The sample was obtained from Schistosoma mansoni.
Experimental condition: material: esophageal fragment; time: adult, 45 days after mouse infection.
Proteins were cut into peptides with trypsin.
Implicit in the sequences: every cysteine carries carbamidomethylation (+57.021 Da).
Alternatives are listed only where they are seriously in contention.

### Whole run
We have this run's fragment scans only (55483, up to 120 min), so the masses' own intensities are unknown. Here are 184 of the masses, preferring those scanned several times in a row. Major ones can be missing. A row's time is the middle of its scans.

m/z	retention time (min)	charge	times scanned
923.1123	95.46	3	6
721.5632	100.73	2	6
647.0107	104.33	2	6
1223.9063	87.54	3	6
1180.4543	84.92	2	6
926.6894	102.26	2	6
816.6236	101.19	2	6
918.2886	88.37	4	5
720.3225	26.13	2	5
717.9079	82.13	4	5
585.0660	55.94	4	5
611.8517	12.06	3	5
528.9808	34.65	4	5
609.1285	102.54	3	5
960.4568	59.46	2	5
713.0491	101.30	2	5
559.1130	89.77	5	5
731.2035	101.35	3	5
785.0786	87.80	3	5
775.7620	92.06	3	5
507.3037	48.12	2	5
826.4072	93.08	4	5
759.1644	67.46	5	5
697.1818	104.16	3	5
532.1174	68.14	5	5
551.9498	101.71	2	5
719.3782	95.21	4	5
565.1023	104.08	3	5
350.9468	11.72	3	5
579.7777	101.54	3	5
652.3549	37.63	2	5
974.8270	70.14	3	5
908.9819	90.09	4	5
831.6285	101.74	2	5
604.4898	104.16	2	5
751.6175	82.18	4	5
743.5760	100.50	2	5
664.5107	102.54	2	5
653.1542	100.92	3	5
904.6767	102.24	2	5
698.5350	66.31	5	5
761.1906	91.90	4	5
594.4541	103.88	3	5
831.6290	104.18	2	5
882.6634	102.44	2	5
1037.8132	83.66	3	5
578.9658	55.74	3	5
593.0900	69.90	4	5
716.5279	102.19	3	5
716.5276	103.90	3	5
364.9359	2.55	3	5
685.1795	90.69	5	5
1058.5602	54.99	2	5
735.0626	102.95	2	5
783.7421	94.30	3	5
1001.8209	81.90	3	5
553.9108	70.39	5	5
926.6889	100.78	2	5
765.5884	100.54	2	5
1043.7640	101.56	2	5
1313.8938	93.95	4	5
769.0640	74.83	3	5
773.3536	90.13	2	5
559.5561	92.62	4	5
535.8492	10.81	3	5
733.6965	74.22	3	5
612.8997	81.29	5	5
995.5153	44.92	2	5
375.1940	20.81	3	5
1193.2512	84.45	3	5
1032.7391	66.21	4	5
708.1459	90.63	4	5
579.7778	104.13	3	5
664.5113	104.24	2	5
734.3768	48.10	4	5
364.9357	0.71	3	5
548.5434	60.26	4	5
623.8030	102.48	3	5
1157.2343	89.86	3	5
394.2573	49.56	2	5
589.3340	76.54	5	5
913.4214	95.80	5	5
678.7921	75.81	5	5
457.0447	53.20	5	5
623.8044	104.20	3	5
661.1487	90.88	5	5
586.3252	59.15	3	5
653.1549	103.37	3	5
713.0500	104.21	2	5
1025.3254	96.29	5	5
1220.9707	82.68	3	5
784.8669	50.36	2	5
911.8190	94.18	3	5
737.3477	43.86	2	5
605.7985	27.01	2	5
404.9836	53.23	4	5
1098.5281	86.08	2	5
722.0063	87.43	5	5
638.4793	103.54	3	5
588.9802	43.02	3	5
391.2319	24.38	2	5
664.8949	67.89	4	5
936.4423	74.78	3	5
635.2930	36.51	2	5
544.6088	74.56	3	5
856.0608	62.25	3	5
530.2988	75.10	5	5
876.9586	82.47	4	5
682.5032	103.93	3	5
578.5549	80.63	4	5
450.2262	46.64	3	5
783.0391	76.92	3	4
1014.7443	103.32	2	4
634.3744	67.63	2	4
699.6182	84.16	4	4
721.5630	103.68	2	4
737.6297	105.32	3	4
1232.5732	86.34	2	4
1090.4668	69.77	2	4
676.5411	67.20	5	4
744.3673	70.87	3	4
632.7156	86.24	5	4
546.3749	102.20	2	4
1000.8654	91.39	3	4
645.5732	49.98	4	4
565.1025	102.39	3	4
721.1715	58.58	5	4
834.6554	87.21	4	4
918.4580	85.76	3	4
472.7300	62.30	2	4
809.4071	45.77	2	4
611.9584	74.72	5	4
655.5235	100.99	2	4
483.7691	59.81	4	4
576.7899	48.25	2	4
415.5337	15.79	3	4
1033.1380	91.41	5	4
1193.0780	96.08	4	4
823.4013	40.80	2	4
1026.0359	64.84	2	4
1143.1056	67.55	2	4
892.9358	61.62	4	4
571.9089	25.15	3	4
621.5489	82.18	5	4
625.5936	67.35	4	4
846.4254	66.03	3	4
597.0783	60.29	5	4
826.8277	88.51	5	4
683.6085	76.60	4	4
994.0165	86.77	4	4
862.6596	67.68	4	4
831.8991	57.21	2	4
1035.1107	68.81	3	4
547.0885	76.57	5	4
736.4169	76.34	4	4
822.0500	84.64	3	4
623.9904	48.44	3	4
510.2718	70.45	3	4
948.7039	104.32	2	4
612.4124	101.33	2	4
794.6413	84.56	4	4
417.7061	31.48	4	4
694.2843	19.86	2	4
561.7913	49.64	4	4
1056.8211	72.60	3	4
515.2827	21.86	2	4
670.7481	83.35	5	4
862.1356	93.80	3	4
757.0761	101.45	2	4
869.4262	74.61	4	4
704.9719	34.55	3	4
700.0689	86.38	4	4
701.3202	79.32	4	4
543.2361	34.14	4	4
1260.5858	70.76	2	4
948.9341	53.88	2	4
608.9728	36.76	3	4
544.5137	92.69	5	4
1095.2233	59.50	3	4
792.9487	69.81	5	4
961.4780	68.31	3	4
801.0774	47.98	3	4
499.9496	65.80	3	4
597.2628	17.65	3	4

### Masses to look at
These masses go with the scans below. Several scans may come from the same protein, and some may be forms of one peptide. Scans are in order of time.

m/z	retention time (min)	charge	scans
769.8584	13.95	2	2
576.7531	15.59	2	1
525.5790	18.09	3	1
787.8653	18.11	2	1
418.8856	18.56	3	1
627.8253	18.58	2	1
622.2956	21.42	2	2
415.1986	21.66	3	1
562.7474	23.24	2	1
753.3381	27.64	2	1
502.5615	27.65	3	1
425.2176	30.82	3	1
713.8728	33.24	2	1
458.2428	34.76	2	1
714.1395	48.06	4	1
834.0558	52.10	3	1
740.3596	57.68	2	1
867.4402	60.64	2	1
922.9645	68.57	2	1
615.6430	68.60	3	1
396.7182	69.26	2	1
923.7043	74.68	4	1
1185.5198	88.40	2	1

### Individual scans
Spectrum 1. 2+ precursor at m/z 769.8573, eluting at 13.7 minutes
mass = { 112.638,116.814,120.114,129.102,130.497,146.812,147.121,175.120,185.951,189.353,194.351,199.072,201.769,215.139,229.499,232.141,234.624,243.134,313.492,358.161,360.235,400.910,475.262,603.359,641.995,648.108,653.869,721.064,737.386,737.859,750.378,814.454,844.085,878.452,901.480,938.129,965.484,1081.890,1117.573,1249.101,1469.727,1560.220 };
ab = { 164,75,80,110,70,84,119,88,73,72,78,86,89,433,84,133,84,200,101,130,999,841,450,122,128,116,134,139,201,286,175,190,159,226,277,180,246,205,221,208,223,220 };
ID: no reliable match

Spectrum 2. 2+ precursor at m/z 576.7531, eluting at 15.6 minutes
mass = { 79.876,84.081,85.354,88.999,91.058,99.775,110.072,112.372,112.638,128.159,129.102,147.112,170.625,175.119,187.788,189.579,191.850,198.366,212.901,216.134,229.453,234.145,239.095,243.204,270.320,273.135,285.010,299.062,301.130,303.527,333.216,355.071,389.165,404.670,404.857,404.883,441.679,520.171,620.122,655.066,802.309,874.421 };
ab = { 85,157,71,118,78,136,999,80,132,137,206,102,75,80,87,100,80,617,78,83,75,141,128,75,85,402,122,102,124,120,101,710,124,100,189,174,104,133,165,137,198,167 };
ID: HYDEQM[Oxidation]VSK [firm, 98%]
Source protein: Ubiquitin associated protein 2 (A0A5K4F6F3)
Fragment assignments: 110.072 imm. H, 273.135 a2, 129.102 y1-H2O, 84.081 imm. K-NH3, 234.145 y2, 520.171 internal DEQM[Oxidation], 301.130 b2, 147.112 y1, 333.216 y3, 216.134 y2-H2O

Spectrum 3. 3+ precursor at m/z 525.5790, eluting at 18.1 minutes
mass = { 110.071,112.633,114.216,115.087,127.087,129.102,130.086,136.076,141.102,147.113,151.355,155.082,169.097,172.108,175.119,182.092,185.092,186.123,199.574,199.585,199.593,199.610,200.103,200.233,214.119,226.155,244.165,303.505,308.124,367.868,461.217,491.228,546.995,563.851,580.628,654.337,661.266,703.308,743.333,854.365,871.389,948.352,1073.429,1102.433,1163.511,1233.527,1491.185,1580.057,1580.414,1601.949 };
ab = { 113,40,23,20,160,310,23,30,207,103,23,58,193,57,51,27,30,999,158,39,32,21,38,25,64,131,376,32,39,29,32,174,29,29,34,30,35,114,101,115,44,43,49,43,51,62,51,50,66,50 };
ID: NVQASTDRPDCSPK [good, 90%]
Source protein: Ubiquitin associated protein 2 (A0A5K4F6F3)
Fragment assignments: 186.123 a2, 244.165 y2, 129.102 y1-H2O, 491.228 y4, 226.155 y2-H2O, 703.308 y6, 147.113 y1, 214.119 b2, 130.086 y1-NH3

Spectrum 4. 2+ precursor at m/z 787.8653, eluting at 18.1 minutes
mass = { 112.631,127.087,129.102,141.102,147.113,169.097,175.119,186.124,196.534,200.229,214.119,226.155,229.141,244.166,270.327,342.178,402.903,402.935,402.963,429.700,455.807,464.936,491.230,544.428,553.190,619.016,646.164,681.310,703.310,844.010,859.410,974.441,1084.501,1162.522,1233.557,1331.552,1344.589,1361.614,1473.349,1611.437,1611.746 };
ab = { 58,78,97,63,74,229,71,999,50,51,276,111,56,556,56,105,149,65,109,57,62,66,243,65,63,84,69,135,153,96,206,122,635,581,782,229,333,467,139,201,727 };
The same neutral mass as scan 3, at another charge and at about the same time. Shared peaks include scan 3's b2, y1, y2, y4 and y6.
ID: NVQASTDRPDCSPK [firm, 99%]
Source protein: Ubiquitin associated protein 2 (A0A5K4F6F3)
Fragment assignments: 186.124 a2, 1233.557 y11, 1084.501 b10, 1162.522 y10, 244.166 y2, 1361.614 y12, 1344.589 y12-NH3, 214.119 b2, 491.230 y4, 859.410 y7, 703.310 y6, 681.310 y12^2, 974.441 y8, 226.155 y2-H2O, 342.178 b3, 129.102 y1-H2O, 147.113 y1

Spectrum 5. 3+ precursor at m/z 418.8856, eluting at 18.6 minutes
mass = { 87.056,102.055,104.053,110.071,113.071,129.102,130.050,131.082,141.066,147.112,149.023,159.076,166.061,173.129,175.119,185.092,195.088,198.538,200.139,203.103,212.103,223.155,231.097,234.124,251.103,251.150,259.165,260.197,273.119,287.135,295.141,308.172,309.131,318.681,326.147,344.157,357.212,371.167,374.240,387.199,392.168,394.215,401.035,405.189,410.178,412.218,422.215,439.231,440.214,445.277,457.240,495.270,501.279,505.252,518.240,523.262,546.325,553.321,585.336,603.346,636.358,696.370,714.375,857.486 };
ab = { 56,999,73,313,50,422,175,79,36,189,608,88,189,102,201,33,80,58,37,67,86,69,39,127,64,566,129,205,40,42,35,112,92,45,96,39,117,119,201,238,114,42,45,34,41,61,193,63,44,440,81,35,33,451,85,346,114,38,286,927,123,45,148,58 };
ID: IHGNTEGTANLK [firm, 99%]
Source protein: Putative rab (A0A3Q0KN12)
Fragment assignments: 102.055 imm. E, 603.346 y6, 251.150 b2, 505.252 b5-H2O, 445.277 y4, 129.102 y1-H2O, 523.262 b5, 110.071 imm. H, 585.336 y6-H2O, 260.197 y2, 374.240 y3, 422.215 b4, 147.112 y1, 714.375 y7-H2O, 357.212 y3-NH3, 546.325 y5, 308.172 b3, 309.131 internal HGN, 159.076 internal GT, 195.088 internal HG, 131.082 internal GT-CO, 223.155 a2, 203.103 internal TE-CO, 87.056 imm. N, 287.135 internal TAN, 410.178 internal HGNT, 273.119 internal GNT, 231.097 internal TE, 344.157 internal GTAN, 141.066 internal GT-H2O, 495.270 a5, 405.189 b4-NH3

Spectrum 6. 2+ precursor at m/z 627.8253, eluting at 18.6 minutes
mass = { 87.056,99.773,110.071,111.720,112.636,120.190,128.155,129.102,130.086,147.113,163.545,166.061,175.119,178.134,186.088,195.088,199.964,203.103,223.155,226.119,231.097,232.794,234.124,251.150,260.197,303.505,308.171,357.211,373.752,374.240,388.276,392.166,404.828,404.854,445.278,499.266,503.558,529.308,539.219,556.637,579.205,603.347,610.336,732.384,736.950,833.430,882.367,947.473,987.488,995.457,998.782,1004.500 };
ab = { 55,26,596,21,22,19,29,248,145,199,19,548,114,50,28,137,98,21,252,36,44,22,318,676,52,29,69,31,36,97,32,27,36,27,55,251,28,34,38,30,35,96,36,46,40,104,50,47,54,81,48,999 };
The same neutral mass as scan 5, in a different charge state and at about the same time. Shared peaks include that scan's b2, b3, y1, y2, y3, y4 and y6.
ID: IHGNTEGTANLK [firm, 99%]
Source protein: Putative rab (A0A3Q0KN12)
Fragment assignments: 1004.500 y10, 251.150 b2, 110.071 imm. H, 223.155 a2, 129.102 y1-H2O, 147.113 y1, 130.086 y1-NH3, 195.088 internal HG, 833.430 y8, 374.240 y3, 603.347 y6, 995.457 b10, 308.171 b3, 445.278 y4, 87.056 imm. N, 987.488 y10-NH3, 260.197 y2, 947.473 y9, 732.384 y7, 231.097 internal TE, 357.211 y3-NH3, 186.088 internal AN, 203.103 internal TE-CO

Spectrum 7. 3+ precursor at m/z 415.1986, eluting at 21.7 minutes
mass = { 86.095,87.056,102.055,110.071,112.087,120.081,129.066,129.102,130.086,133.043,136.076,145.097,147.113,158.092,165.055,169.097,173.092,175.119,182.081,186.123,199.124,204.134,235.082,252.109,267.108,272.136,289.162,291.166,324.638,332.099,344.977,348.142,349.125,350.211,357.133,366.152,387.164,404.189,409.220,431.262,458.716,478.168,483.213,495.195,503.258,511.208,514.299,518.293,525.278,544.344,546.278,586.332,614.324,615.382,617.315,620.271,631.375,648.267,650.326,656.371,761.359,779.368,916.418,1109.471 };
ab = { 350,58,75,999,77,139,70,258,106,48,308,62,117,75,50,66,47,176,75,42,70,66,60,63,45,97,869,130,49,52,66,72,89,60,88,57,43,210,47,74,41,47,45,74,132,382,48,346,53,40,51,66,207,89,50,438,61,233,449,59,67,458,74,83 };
ID: VNNHEFVDNR [firm, 99%]
Source protein: Ubiquitin associated protein 2 (A0A5K4F6F3)
Fragment assignments: 110.071 imm. H, 289.162 y2, 779.368 y6, 650.326 y5, 404.189 y3, 175.119 y1, 120.081 imm. F, 503.258 y4, 272.136 y2-NH3, 112.087 imm. R-NH3, 158.092 y1-NH3, 102.055 imm. E, 495.195 internal NNHE, 916.418 y7, 761.359 y6-H2O, 252.109 internal NH, 87.056 imm. N, 366.152 internal NNH, 267.108 internal HE, 387.164 y3-NH3, 186.123 a2, 458.716 y7^2
Probably co-isolated: RKEAEIGGLSGK [z=3] - 147.113 y1, 204.134 y2, 291.166 y3, 518.293 y6, 614.324 b5, 631.375 y7

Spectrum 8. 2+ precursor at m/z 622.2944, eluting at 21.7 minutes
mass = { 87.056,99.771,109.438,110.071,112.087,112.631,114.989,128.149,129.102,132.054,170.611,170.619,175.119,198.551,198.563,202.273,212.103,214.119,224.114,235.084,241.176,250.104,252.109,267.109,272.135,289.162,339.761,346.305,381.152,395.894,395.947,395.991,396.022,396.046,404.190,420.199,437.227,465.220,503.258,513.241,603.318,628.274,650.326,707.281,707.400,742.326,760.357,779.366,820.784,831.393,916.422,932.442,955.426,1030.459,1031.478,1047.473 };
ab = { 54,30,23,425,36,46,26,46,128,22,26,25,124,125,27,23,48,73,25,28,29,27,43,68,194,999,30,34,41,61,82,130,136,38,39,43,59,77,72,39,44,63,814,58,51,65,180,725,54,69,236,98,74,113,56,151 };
Same neutral mass as scan 7, at another charge and at about the same time. Recurring here: that scan's y1, y2, y3, y4, y5, y6 and y7.
ID: VNNHEFVDNR [firm, 99%]
Source protein: Ubiquitin associated protein 2 (A0A5K4F6F3)
Fragment assignments: 289.162 y2, 650.326 y5, 779.366 y6, 110.071 imm. H, 916.422 y7, 272.135 y2-NH3, 175.119 y1, 465.220 b4, 955.426 b8, 214.119 b2, 503.258 y4, 267.109 internal HE, 437.227 a4, 87.056 imm. N, 252.109 internal NH, 381.152 internal NHE, 404.190 y3, 112.087 imm. R-NH3, 224.114 internal NH-CO

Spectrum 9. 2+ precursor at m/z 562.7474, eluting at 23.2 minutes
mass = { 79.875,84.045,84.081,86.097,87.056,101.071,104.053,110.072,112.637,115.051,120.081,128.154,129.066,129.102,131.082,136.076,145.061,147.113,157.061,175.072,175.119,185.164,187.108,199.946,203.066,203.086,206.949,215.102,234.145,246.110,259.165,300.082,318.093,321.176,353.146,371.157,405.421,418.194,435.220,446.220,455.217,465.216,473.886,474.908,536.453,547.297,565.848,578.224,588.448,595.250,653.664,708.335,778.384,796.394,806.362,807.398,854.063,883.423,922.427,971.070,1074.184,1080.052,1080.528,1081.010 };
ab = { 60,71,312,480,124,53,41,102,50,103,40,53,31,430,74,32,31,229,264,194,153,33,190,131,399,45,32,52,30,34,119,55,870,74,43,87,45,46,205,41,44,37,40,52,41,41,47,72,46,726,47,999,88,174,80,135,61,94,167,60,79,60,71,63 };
ID: SDDVLCNSSK [firm, 99%]
Source protein: Ubiquitin associated protein 2 (A0A5K4F6F3)
Fragment assignments: 708.335 y6, 318.093 b3, 595.250 y5, 86.097 imm. L/I, 129.102 y1-H2O, 203.066 b2, 84.081 imm. K-NH3, 147.113 y1, 435.220 y4, 175.072 a2, 187.108 internal DV-CO, 922.427 y8, 807.398 y7, 87.056 imm. N, 321.176 y3, 578.224 y5-NH3, 300.082 b3-H2O, 215.102 internal DV, 418.194 y4-NH3, 234.145 y2

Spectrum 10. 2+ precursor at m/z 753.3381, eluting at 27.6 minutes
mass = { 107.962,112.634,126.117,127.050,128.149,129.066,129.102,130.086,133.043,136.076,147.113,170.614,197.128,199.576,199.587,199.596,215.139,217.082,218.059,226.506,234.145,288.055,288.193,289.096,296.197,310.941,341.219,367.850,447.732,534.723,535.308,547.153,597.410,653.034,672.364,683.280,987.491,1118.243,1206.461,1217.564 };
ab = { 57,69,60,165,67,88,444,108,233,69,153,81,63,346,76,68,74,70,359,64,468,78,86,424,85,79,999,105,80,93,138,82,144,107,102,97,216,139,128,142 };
ID: CGATEEWHTTVSK [firm, 99%]
Source protein: Ubiquitin associated protein 2 (A0A5K4F6F3)
Fragment assignments: 234.145 y2, 129.102 y1-H2O, 289.096 b3, 218.059 b2, 133.043 a1, 987.491 y8, 147.113 y1, 535.308 y5, 130.086 y1-NH3, 672.364 y6

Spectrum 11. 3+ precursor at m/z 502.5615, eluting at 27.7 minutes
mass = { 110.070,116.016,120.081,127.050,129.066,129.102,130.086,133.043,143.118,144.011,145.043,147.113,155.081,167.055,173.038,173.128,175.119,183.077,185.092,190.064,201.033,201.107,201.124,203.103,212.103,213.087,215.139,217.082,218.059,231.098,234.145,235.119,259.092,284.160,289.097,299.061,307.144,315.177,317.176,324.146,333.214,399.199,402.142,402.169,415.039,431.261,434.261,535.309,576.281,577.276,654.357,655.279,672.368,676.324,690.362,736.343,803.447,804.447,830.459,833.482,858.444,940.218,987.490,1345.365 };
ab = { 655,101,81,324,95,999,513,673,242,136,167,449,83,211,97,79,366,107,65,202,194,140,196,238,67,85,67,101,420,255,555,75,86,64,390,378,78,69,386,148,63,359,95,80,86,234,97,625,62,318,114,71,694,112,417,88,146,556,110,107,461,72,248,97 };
Same neutral mass as scan 10, in a different charge state and at about the same time. The peaks in common include scan 10's b2, b3, y1, y2, y5, y6 and y8.
ID: CGATEEWHTTVSK [firm, 99%]
Source protein: Ubiquitin associated protein 2 (A0A5K4F6F3)
Fragment assignments: 129.102 y1-H2O, 672.368 y6, 133.043 a1, 110.070 imm. H, 535.309 y5, 234.145 y2, 130.086 y1-NH3, 858.444 y7, 147.113 y1, 218.059 b2, 289.097 b3, 231.098 internal TE, 987.490 y8, 203.103 internal TT, 190.064 a2, 201.124 internal TV, 324.146 internal WH, 654.357 y6-H2O, 434.261 y4, 129.066 internal GA, 259.092 internal EE, 213.087 internal TE-H2O, 173.128 internal TV-CO, 185.092 internal TT-H2O, 333.214 y3

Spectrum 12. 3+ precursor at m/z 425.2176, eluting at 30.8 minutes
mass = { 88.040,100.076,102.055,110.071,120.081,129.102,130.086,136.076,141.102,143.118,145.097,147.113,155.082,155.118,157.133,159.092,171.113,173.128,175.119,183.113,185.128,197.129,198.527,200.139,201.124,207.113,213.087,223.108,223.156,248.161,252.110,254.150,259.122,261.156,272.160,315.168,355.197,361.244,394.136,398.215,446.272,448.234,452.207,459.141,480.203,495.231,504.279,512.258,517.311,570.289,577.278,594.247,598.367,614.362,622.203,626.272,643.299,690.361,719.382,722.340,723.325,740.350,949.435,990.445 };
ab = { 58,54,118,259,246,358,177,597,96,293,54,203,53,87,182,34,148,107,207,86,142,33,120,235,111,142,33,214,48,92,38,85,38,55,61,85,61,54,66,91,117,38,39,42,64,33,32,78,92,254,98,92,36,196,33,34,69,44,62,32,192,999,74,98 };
ID: VALSYPMNHNK [firm, 99%]
Source protein: Ubiquitin associated protein 2 (A0A5K4F6F3)
Fragment assignments: 740.350 y6, 136.076 imm. Y, 129.102 y1-H2O, 143.118 a2, 110.071 imm. H, 147.113 y1, 723.325 y6-NH3, 157.133 internal AL-CO, 130.086 y1-NH3, 171.113 b2, 185.128 internal AL, 201.124 internal LS, 173.128 internal LS-CO, 990.445 y8, 594.247 internal PMNHN, 398.215 y3, 183.113 internal LS-H2O, 254.150 internal ALS-H2O, 512.258 y4, 643.299 y5, 480.203 internal PMNH, 272.160 internal ALS, 261.156 y2, 452.207 y7^2, 252.110 internal NH, 626.272 y5-NH3, 495.231 y4-NH3

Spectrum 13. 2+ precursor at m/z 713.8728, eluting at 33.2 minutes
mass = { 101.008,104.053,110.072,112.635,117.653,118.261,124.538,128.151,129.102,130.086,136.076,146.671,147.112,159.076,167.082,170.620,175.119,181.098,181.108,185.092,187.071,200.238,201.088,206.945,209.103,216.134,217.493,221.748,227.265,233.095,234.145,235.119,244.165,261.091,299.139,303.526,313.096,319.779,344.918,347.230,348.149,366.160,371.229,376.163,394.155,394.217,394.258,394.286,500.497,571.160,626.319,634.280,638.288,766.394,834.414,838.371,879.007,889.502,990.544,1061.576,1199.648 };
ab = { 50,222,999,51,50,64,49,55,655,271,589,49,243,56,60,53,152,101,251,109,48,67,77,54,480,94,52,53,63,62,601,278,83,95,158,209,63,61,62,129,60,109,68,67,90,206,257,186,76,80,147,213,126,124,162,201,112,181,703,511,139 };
ID: MPHATAEQLTISK [firm, 99%]
Source protein: Ubiquitin associated protein 2 (A0A5K4F6F3)
Fragment assignments: 110.072 imm. H, 990.544 y9, 129.102 y1-H2O, 234.145 y2, 1061.576 y10, 130.086 y1-NH3, 147.112 y1, 104.053 imm. M, 889.502 y8, 347.230 y3, 366.160 b3, 216.134 y2-H2O, 348.149 b3-H2O

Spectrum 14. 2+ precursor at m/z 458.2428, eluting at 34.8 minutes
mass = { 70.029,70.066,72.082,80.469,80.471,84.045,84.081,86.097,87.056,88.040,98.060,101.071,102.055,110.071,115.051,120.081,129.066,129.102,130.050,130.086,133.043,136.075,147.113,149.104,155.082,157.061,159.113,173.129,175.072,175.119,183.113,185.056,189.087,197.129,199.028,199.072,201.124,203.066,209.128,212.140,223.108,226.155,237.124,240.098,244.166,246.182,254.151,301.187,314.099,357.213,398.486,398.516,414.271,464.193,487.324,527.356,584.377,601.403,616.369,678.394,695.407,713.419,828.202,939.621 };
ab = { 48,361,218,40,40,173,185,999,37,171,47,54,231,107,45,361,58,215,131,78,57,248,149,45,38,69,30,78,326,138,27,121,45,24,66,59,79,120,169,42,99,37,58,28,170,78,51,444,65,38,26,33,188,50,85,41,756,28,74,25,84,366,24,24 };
ID: DSEGLLGPK [firm, 99%]
Source protein: Putative rab (A0A3Q0KN12)
Fragment assignments: 86.097 imm. L/I, 584.377 y6, 301.187 y3, 713.419 y7, 70.066 imm. P, 175.072 a2, 102.055 imm. E, 129.102 y1-H2O, 414.271 y4, 84.081 imm. K-NH3, 84.045 imm. E-H2O, 88.040 a1, 244.166 y2, 147.113 y1, 185.056 b2-H2O, 203.066 b2, 695.407 y7-H2O, 130.086 y1-NH3, 314.099 b3-H2O, 527.356 y5, 155.082 internal GP, 357.213 y7^2, 226.155 y2-H2O

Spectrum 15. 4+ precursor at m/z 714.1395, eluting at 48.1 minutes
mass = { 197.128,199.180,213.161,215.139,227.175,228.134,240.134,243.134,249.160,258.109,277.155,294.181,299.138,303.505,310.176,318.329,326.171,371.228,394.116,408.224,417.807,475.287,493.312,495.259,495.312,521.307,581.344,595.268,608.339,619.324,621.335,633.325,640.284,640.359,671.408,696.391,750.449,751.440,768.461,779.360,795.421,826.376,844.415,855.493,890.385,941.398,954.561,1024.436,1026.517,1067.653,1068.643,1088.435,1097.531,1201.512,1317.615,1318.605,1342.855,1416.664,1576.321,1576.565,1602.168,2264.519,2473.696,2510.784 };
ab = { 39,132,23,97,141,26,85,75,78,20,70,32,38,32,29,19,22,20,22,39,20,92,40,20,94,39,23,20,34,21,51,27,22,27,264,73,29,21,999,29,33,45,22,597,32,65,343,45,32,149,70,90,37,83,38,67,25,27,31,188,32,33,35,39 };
ID: LEKPVESQDKFSGQNVLVSPPVNITK [good, 90%]
Source protein: Ubiquitin associated protein 2 (A0A5K4F6F3)
Fragment assignments: 768.461 y7, 855.493 y8, 954.561 y9, 671.408 y6, 1067.653 y10, 215.139 a2, 475.287 y4, 243.134 b2, 696.391 b6, 521.307 internal PPVNI, 197.128 internal PV, 408.224 internal PPVN, 1026.517 b9, 294.181 internal PPV, 750.449 y7-H2O, 228.134 internal NI, 213.161 internal VL, 326.171 internal PVE, 844.415 b15^2, 751.440 y7-NH3, 371.228 b3

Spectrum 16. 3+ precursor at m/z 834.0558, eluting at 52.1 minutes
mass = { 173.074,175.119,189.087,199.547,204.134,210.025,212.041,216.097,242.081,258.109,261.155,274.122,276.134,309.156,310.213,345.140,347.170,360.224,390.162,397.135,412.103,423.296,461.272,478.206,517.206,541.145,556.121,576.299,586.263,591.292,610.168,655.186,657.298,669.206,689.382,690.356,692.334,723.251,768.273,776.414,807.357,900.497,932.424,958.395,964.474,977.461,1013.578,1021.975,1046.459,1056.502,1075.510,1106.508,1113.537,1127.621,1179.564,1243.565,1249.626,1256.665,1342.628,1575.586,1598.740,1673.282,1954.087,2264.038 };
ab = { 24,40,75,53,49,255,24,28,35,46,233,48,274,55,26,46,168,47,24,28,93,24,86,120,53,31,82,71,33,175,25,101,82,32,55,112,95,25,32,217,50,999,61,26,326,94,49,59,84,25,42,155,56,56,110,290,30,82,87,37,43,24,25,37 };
ID: TSSNPPNYNAFQSQGMSLDTVGGK [firm, 99%]
Source protein: Ubiquitin associated protein 2 (A0A5K4F6F3)
Fragment assignments: 964.474 y10, 261.155 y3, 776.414 y8, 347.170 internal AFQ, 1179.564 y12, 461.272 y5, 1046.459 b10, 657.298 internal PPNYNA, 189.087 b2, 576.299 y6, 309.156 internal NPP, 689.382 y7, 204.134 y2, 360.224 y4, 258.109 b3-H2O, 1075.510 y11-NH3, 586.263 internal PPNYN, 958.395 b9-NH3, 390.162 b4

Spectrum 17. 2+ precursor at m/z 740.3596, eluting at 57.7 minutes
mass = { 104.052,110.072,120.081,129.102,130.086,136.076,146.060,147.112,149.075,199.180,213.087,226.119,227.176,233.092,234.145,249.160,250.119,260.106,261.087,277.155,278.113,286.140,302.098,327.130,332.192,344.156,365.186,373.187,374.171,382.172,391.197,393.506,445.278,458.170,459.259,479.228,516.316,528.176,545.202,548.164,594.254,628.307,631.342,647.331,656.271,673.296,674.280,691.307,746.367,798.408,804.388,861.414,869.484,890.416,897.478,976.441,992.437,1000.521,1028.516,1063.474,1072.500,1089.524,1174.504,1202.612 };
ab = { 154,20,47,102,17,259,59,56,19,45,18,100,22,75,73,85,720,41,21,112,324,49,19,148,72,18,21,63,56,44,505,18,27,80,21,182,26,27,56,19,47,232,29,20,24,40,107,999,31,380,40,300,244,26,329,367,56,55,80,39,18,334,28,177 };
ID: NYLLDGLPDNMSK [firm, 99%]
Source protein: Ubiquitin associated protein 2 (A0A5K4F6F3)
Fragment assignments: 691.307 y6, 250.119 a2, 391.197 b3, 976.441 y9, 1089.524 y10, 278.113 b2, 861.414 y8, 136.076 imm. Y, 479.228 y4, 1202.612 y11, 104.052 imm. M, 327.130 internal PDN, 277.155 internal YL, 674.280 y6-NH3, 129.102 y1-H2O, 249.160 internal YL-CO, 458.170 internal PDNM, 234.145 y2, 373.187 b3-H2O, 374.171 b3-NH3, 147.112 y1, 545.202 internal PDNMS, 286.140 internal LDG, 594.254 y5, 199.180 internal LL-CO, 260.106 b2-H2O, 673.296 y6-H2O, 804.388 y7, 227.176 internal LL, 261.087 b2-NH3, 365.186 y3, 213.087 internal PD, 1072.500 y10-NH3, 130.086 y1-NH3

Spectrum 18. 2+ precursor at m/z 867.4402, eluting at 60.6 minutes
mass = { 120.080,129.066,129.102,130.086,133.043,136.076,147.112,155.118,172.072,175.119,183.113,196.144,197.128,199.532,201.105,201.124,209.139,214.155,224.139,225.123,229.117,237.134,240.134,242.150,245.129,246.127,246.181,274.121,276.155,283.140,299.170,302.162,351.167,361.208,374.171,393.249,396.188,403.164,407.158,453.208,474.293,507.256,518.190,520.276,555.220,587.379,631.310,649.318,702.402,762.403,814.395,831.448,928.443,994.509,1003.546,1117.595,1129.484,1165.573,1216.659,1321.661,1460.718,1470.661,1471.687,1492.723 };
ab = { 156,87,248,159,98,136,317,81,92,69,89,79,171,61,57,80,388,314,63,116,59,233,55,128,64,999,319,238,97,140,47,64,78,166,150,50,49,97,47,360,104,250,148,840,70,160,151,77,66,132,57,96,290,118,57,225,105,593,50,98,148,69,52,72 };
ID: QLGNGVGNYEDLLDVK [firm, 99%]
Source protein: Ubiquitin associated protein 2 (A0A5K4F6F3)
Fragment assignments: 1165.573 y10, 453.208 b5-NH3, 246.181 y2, 147.112 y1, 214.155 a2, 129.102 y1-H2O, 361.208 y3, 587.379 y5, 130.086 y1-NH3, 136.076 imm. Y, 242.150 b2, 994.509 y8, 225.123 b2-NH3, 1129.484 b11-H2O, 474.293 y4, 1321.661 y12, 831.448 y7, 1492.723 y14, 702.402 y6, 224.139 b2-H2O, 396.188 b4-NH3, 299.170 b3, 407.158 internal NYE

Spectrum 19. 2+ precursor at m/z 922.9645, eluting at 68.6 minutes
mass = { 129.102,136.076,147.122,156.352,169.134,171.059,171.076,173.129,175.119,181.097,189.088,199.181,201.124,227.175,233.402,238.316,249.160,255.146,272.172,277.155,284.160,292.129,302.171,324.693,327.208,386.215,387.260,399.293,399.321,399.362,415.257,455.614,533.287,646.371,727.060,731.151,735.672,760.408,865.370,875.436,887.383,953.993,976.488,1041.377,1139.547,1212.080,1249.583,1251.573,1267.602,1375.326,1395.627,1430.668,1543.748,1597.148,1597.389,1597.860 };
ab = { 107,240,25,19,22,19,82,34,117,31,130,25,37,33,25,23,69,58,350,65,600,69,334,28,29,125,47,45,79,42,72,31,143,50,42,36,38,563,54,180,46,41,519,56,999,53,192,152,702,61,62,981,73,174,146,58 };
ID: TSLLYQYTDNIFNPR [firm, 99%]
Source protein: Putative rab (A0A3Q0KN12)
Fragment assignments: 1139.547 y9, 1430.668 y11, 1267.602 y10, 284.160 b3-H2O, 760.408 y6, 976.488 y8, 272.172 y2, 302.171 b3, 136.076 imm. Y, 1249.583 y10-H2O, 875.436 y7, 533.287 y4, 189.088 b2, 386.215 y3, 175.119 y1, 171.076 b2-H2O, 1543.748 y12, 415.257 b4, 249.160 internal LY-CO, 292.129 internal YQ, 277.155 internal LY, 255.146 y2-NH3, 646.371 y5, 387.260 a4, 201.124 internal SL, 173.129 internal SL-CO, 227.175 internal LL, 199.181 internal LL-CO

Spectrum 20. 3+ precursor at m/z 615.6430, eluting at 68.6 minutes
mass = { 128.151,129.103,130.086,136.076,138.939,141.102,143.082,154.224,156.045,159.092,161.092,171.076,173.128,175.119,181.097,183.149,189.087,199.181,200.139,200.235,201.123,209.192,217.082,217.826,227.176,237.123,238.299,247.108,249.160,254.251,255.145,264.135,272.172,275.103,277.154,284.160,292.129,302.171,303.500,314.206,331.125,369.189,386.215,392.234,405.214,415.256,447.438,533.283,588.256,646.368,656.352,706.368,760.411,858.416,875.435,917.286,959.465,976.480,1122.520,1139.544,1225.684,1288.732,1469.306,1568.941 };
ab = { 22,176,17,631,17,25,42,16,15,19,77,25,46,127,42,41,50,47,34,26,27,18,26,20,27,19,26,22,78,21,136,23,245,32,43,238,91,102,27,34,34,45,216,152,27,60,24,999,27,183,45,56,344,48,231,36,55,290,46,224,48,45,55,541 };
The same neutral mass as scan 19, in a different charge state and at about the same time. The peaks in common include scan 19's y2, y3, y4, y5, y6, y7, y8 and y9.
ID: TSLLYQYTDNIFNPR [firm, 99%]
Source protein: Putative rab (A0A3Q0KN12)
Fragment assignments: 533.283 y4, 136.076 imm. Y, 760.411 y6, 976.480 y8, 272.172 y2, 284.160 b3-H2O, 875.435 y7, 1139.544 y9, 386.215 y3, 646.368 y5, 255.145 y2-NH3, 175.119 y1, 302.171 b3, 292.129 internal YQ, 249.160 internal LY-CO, 161.092 a2, 415.256 b4, 959.465 y8-NH3, 189.087 b2, 858.416 y7-NH3, 199.181 internal LL-CO, 173.128 internal SL-CO, 1122.520 y9-NH3, 369.189 y3-NH3, 277.154 internal LY, 314.206 internal SLL, 331.125 internal TDN, 201.123 internal SL, 405.214 internal LYQ, 227.176 internal LL, 217.082 internal TD, 171.076 b2-H2O, 264.135 internal YQ-CO

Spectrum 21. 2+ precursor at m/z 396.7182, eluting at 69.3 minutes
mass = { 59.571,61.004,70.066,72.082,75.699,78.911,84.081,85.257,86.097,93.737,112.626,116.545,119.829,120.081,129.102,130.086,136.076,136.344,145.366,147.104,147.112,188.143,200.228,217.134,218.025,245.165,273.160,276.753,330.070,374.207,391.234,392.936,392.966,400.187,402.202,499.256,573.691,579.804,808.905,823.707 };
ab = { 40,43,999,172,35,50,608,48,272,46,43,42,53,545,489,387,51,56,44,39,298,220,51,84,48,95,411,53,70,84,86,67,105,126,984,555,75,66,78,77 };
ID: KGSEMIK [tentative, 50%]
Source protein: Phosphoinositide phospholipase C (A0A3Q0KTJ3), if the peptide is right
Fragment assignments: 402.202 b4, 84.081 imm. K-NH3, 129.102 y1-H2O, 273.160 b3, 130.086 y1-NH3, 147.112 y1, 86.097 imm. L/I, 245.165 a3, 391.234 y3, 374.207 y3-NH3

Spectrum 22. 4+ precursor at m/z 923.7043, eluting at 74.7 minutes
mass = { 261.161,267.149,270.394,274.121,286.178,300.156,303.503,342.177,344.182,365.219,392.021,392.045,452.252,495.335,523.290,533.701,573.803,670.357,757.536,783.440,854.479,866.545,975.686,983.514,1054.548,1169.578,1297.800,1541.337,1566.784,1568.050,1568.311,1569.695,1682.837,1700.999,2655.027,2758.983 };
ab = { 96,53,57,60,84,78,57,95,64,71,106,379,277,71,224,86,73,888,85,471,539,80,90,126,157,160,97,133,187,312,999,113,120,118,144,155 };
ID: NLNADYNSHIDAVQNLTKDPDALDAEALFASFAK [good, 90%]
Source protein: Ubiquitin associated protein 2 (A0A5K4F6F3)
Fragment assignments: 670.357 y6, 854.479 y8, 783.440 y7, 452.252 y4, 523.290 y5, 1169.578 y11, 1054.548 y10, 983.514 y9, 261.161 internal LF, 342.177 b3, 300.156 internal IDA, 365.219 y3

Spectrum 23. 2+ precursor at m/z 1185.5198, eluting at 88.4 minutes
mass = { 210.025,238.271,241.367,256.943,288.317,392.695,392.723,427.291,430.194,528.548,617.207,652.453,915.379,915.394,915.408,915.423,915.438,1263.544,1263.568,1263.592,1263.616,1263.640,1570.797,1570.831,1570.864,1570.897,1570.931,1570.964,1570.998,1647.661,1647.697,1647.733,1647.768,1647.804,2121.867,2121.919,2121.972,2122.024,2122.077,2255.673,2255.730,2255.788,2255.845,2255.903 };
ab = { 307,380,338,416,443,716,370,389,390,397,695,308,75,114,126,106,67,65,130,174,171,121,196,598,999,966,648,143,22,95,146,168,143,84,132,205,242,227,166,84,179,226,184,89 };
ID: no confident match

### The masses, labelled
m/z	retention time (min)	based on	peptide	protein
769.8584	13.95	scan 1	unlabelled	-
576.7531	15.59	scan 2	HYDEQM[Oxidation]VSK	Ubiquitin associated protein 2 (A0A5K4F6F3)
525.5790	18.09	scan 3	NVQASTDRPDCSPK	Ubiquitin associated protein 2 (A0A5K4F6F3)
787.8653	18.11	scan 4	NVQASTDRPDCSPK	Ubiquitin associated protein 2 (A0A5K4F6F3)
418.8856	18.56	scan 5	IHGNTEGTANLK	Putative rab (A0A3Q0KN12)
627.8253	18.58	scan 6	IHGNTEGTANLK	Putative rab (A0A3Q0KN12)
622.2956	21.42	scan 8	VNNHEFVDNR	Ubiquitin associated protein 2 (A0A5K4F6F3)
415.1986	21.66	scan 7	VNNHEFVDNR	Ubiquitin associated protein 2 (A0A5K4F6F3)
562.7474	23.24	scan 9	SDDVLCNSSK	Ubiquitin associated protein 2 (A0A5K4F6F3)
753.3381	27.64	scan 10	CGATEEWHTTVSK	Ubiquitin associated protein 2 (A0A5K4F6F3)
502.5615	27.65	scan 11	CGATEEWHTTVSK	Ubiquitin associated protein 2 (A0A5K4F6F3)
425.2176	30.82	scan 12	VALSYPMNHNK	Ubiquitin associated protein 2 (A0A5K4F6F3)
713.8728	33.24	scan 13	MPHATAEQLTISK	Ubiquitin associated protein 2 (A0A5K4F6F3)
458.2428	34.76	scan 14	DSEGLLGPK	Putative rab (A0A3Q0KN12)
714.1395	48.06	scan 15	LEKPVESQDKFSGQNVLVSPPVNITK	Ubiquitin associated protein 2 (A0A5K4F6F3)
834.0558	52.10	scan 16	TSSNPPNYNAFQSQGMSLDTVGGK	Ubiquitin associated protein 2 (A0A5K4F6F3)
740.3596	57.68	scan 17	NYLLDGLPDNMSK	Ubiquitin associated protein 2 (A0A5K4F6F3)
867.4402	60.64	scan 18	QLGNGVGNYEDLLDVK	Ubiquitin associated protein 2 (A0A5K4F6F3)
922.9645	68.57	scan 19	TSLLYQYTDNIFNPR	Putative rab (A0A3Q0KN12)
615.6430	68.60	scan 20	TSLLYQYTDNIFNPR	Putative rab (A0A3Q0KN12)
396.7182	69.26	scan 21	KGSEMIK (only a guess)	Phosphoinositide phospholipase C (A0A3Q0KTJ3), if the peptide is right
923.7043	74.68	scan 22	NLNADYNSHIDAVQNLTKDPDALDAEALFASFAK	Ubiquitin associated protein 2 (A0A5K4F6F3)
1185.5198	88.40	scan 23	unlabelled	-

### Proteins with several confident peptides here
- Scans 2, 3, 4, 7, 8, 9, 10, 11, 12, 13, 15, 16, 17, 18 and 22: 12 peptides of Ubiquitin associated protein 2 (A0A5K4F6F3). These scans cover residues 14-23, 31-43, 96-108, 137-162, 200-209, 272-305, 377-390, 438-457, 480-492, 734-749 and 761-784 of its 905 residues.
- Scans 5, 6, 14, 19 and 20: 3 peptides of Putative rab (A0A3Q0KN12). These scans cover residues 34-48, 68-76 and 205-216 of its 226 residues.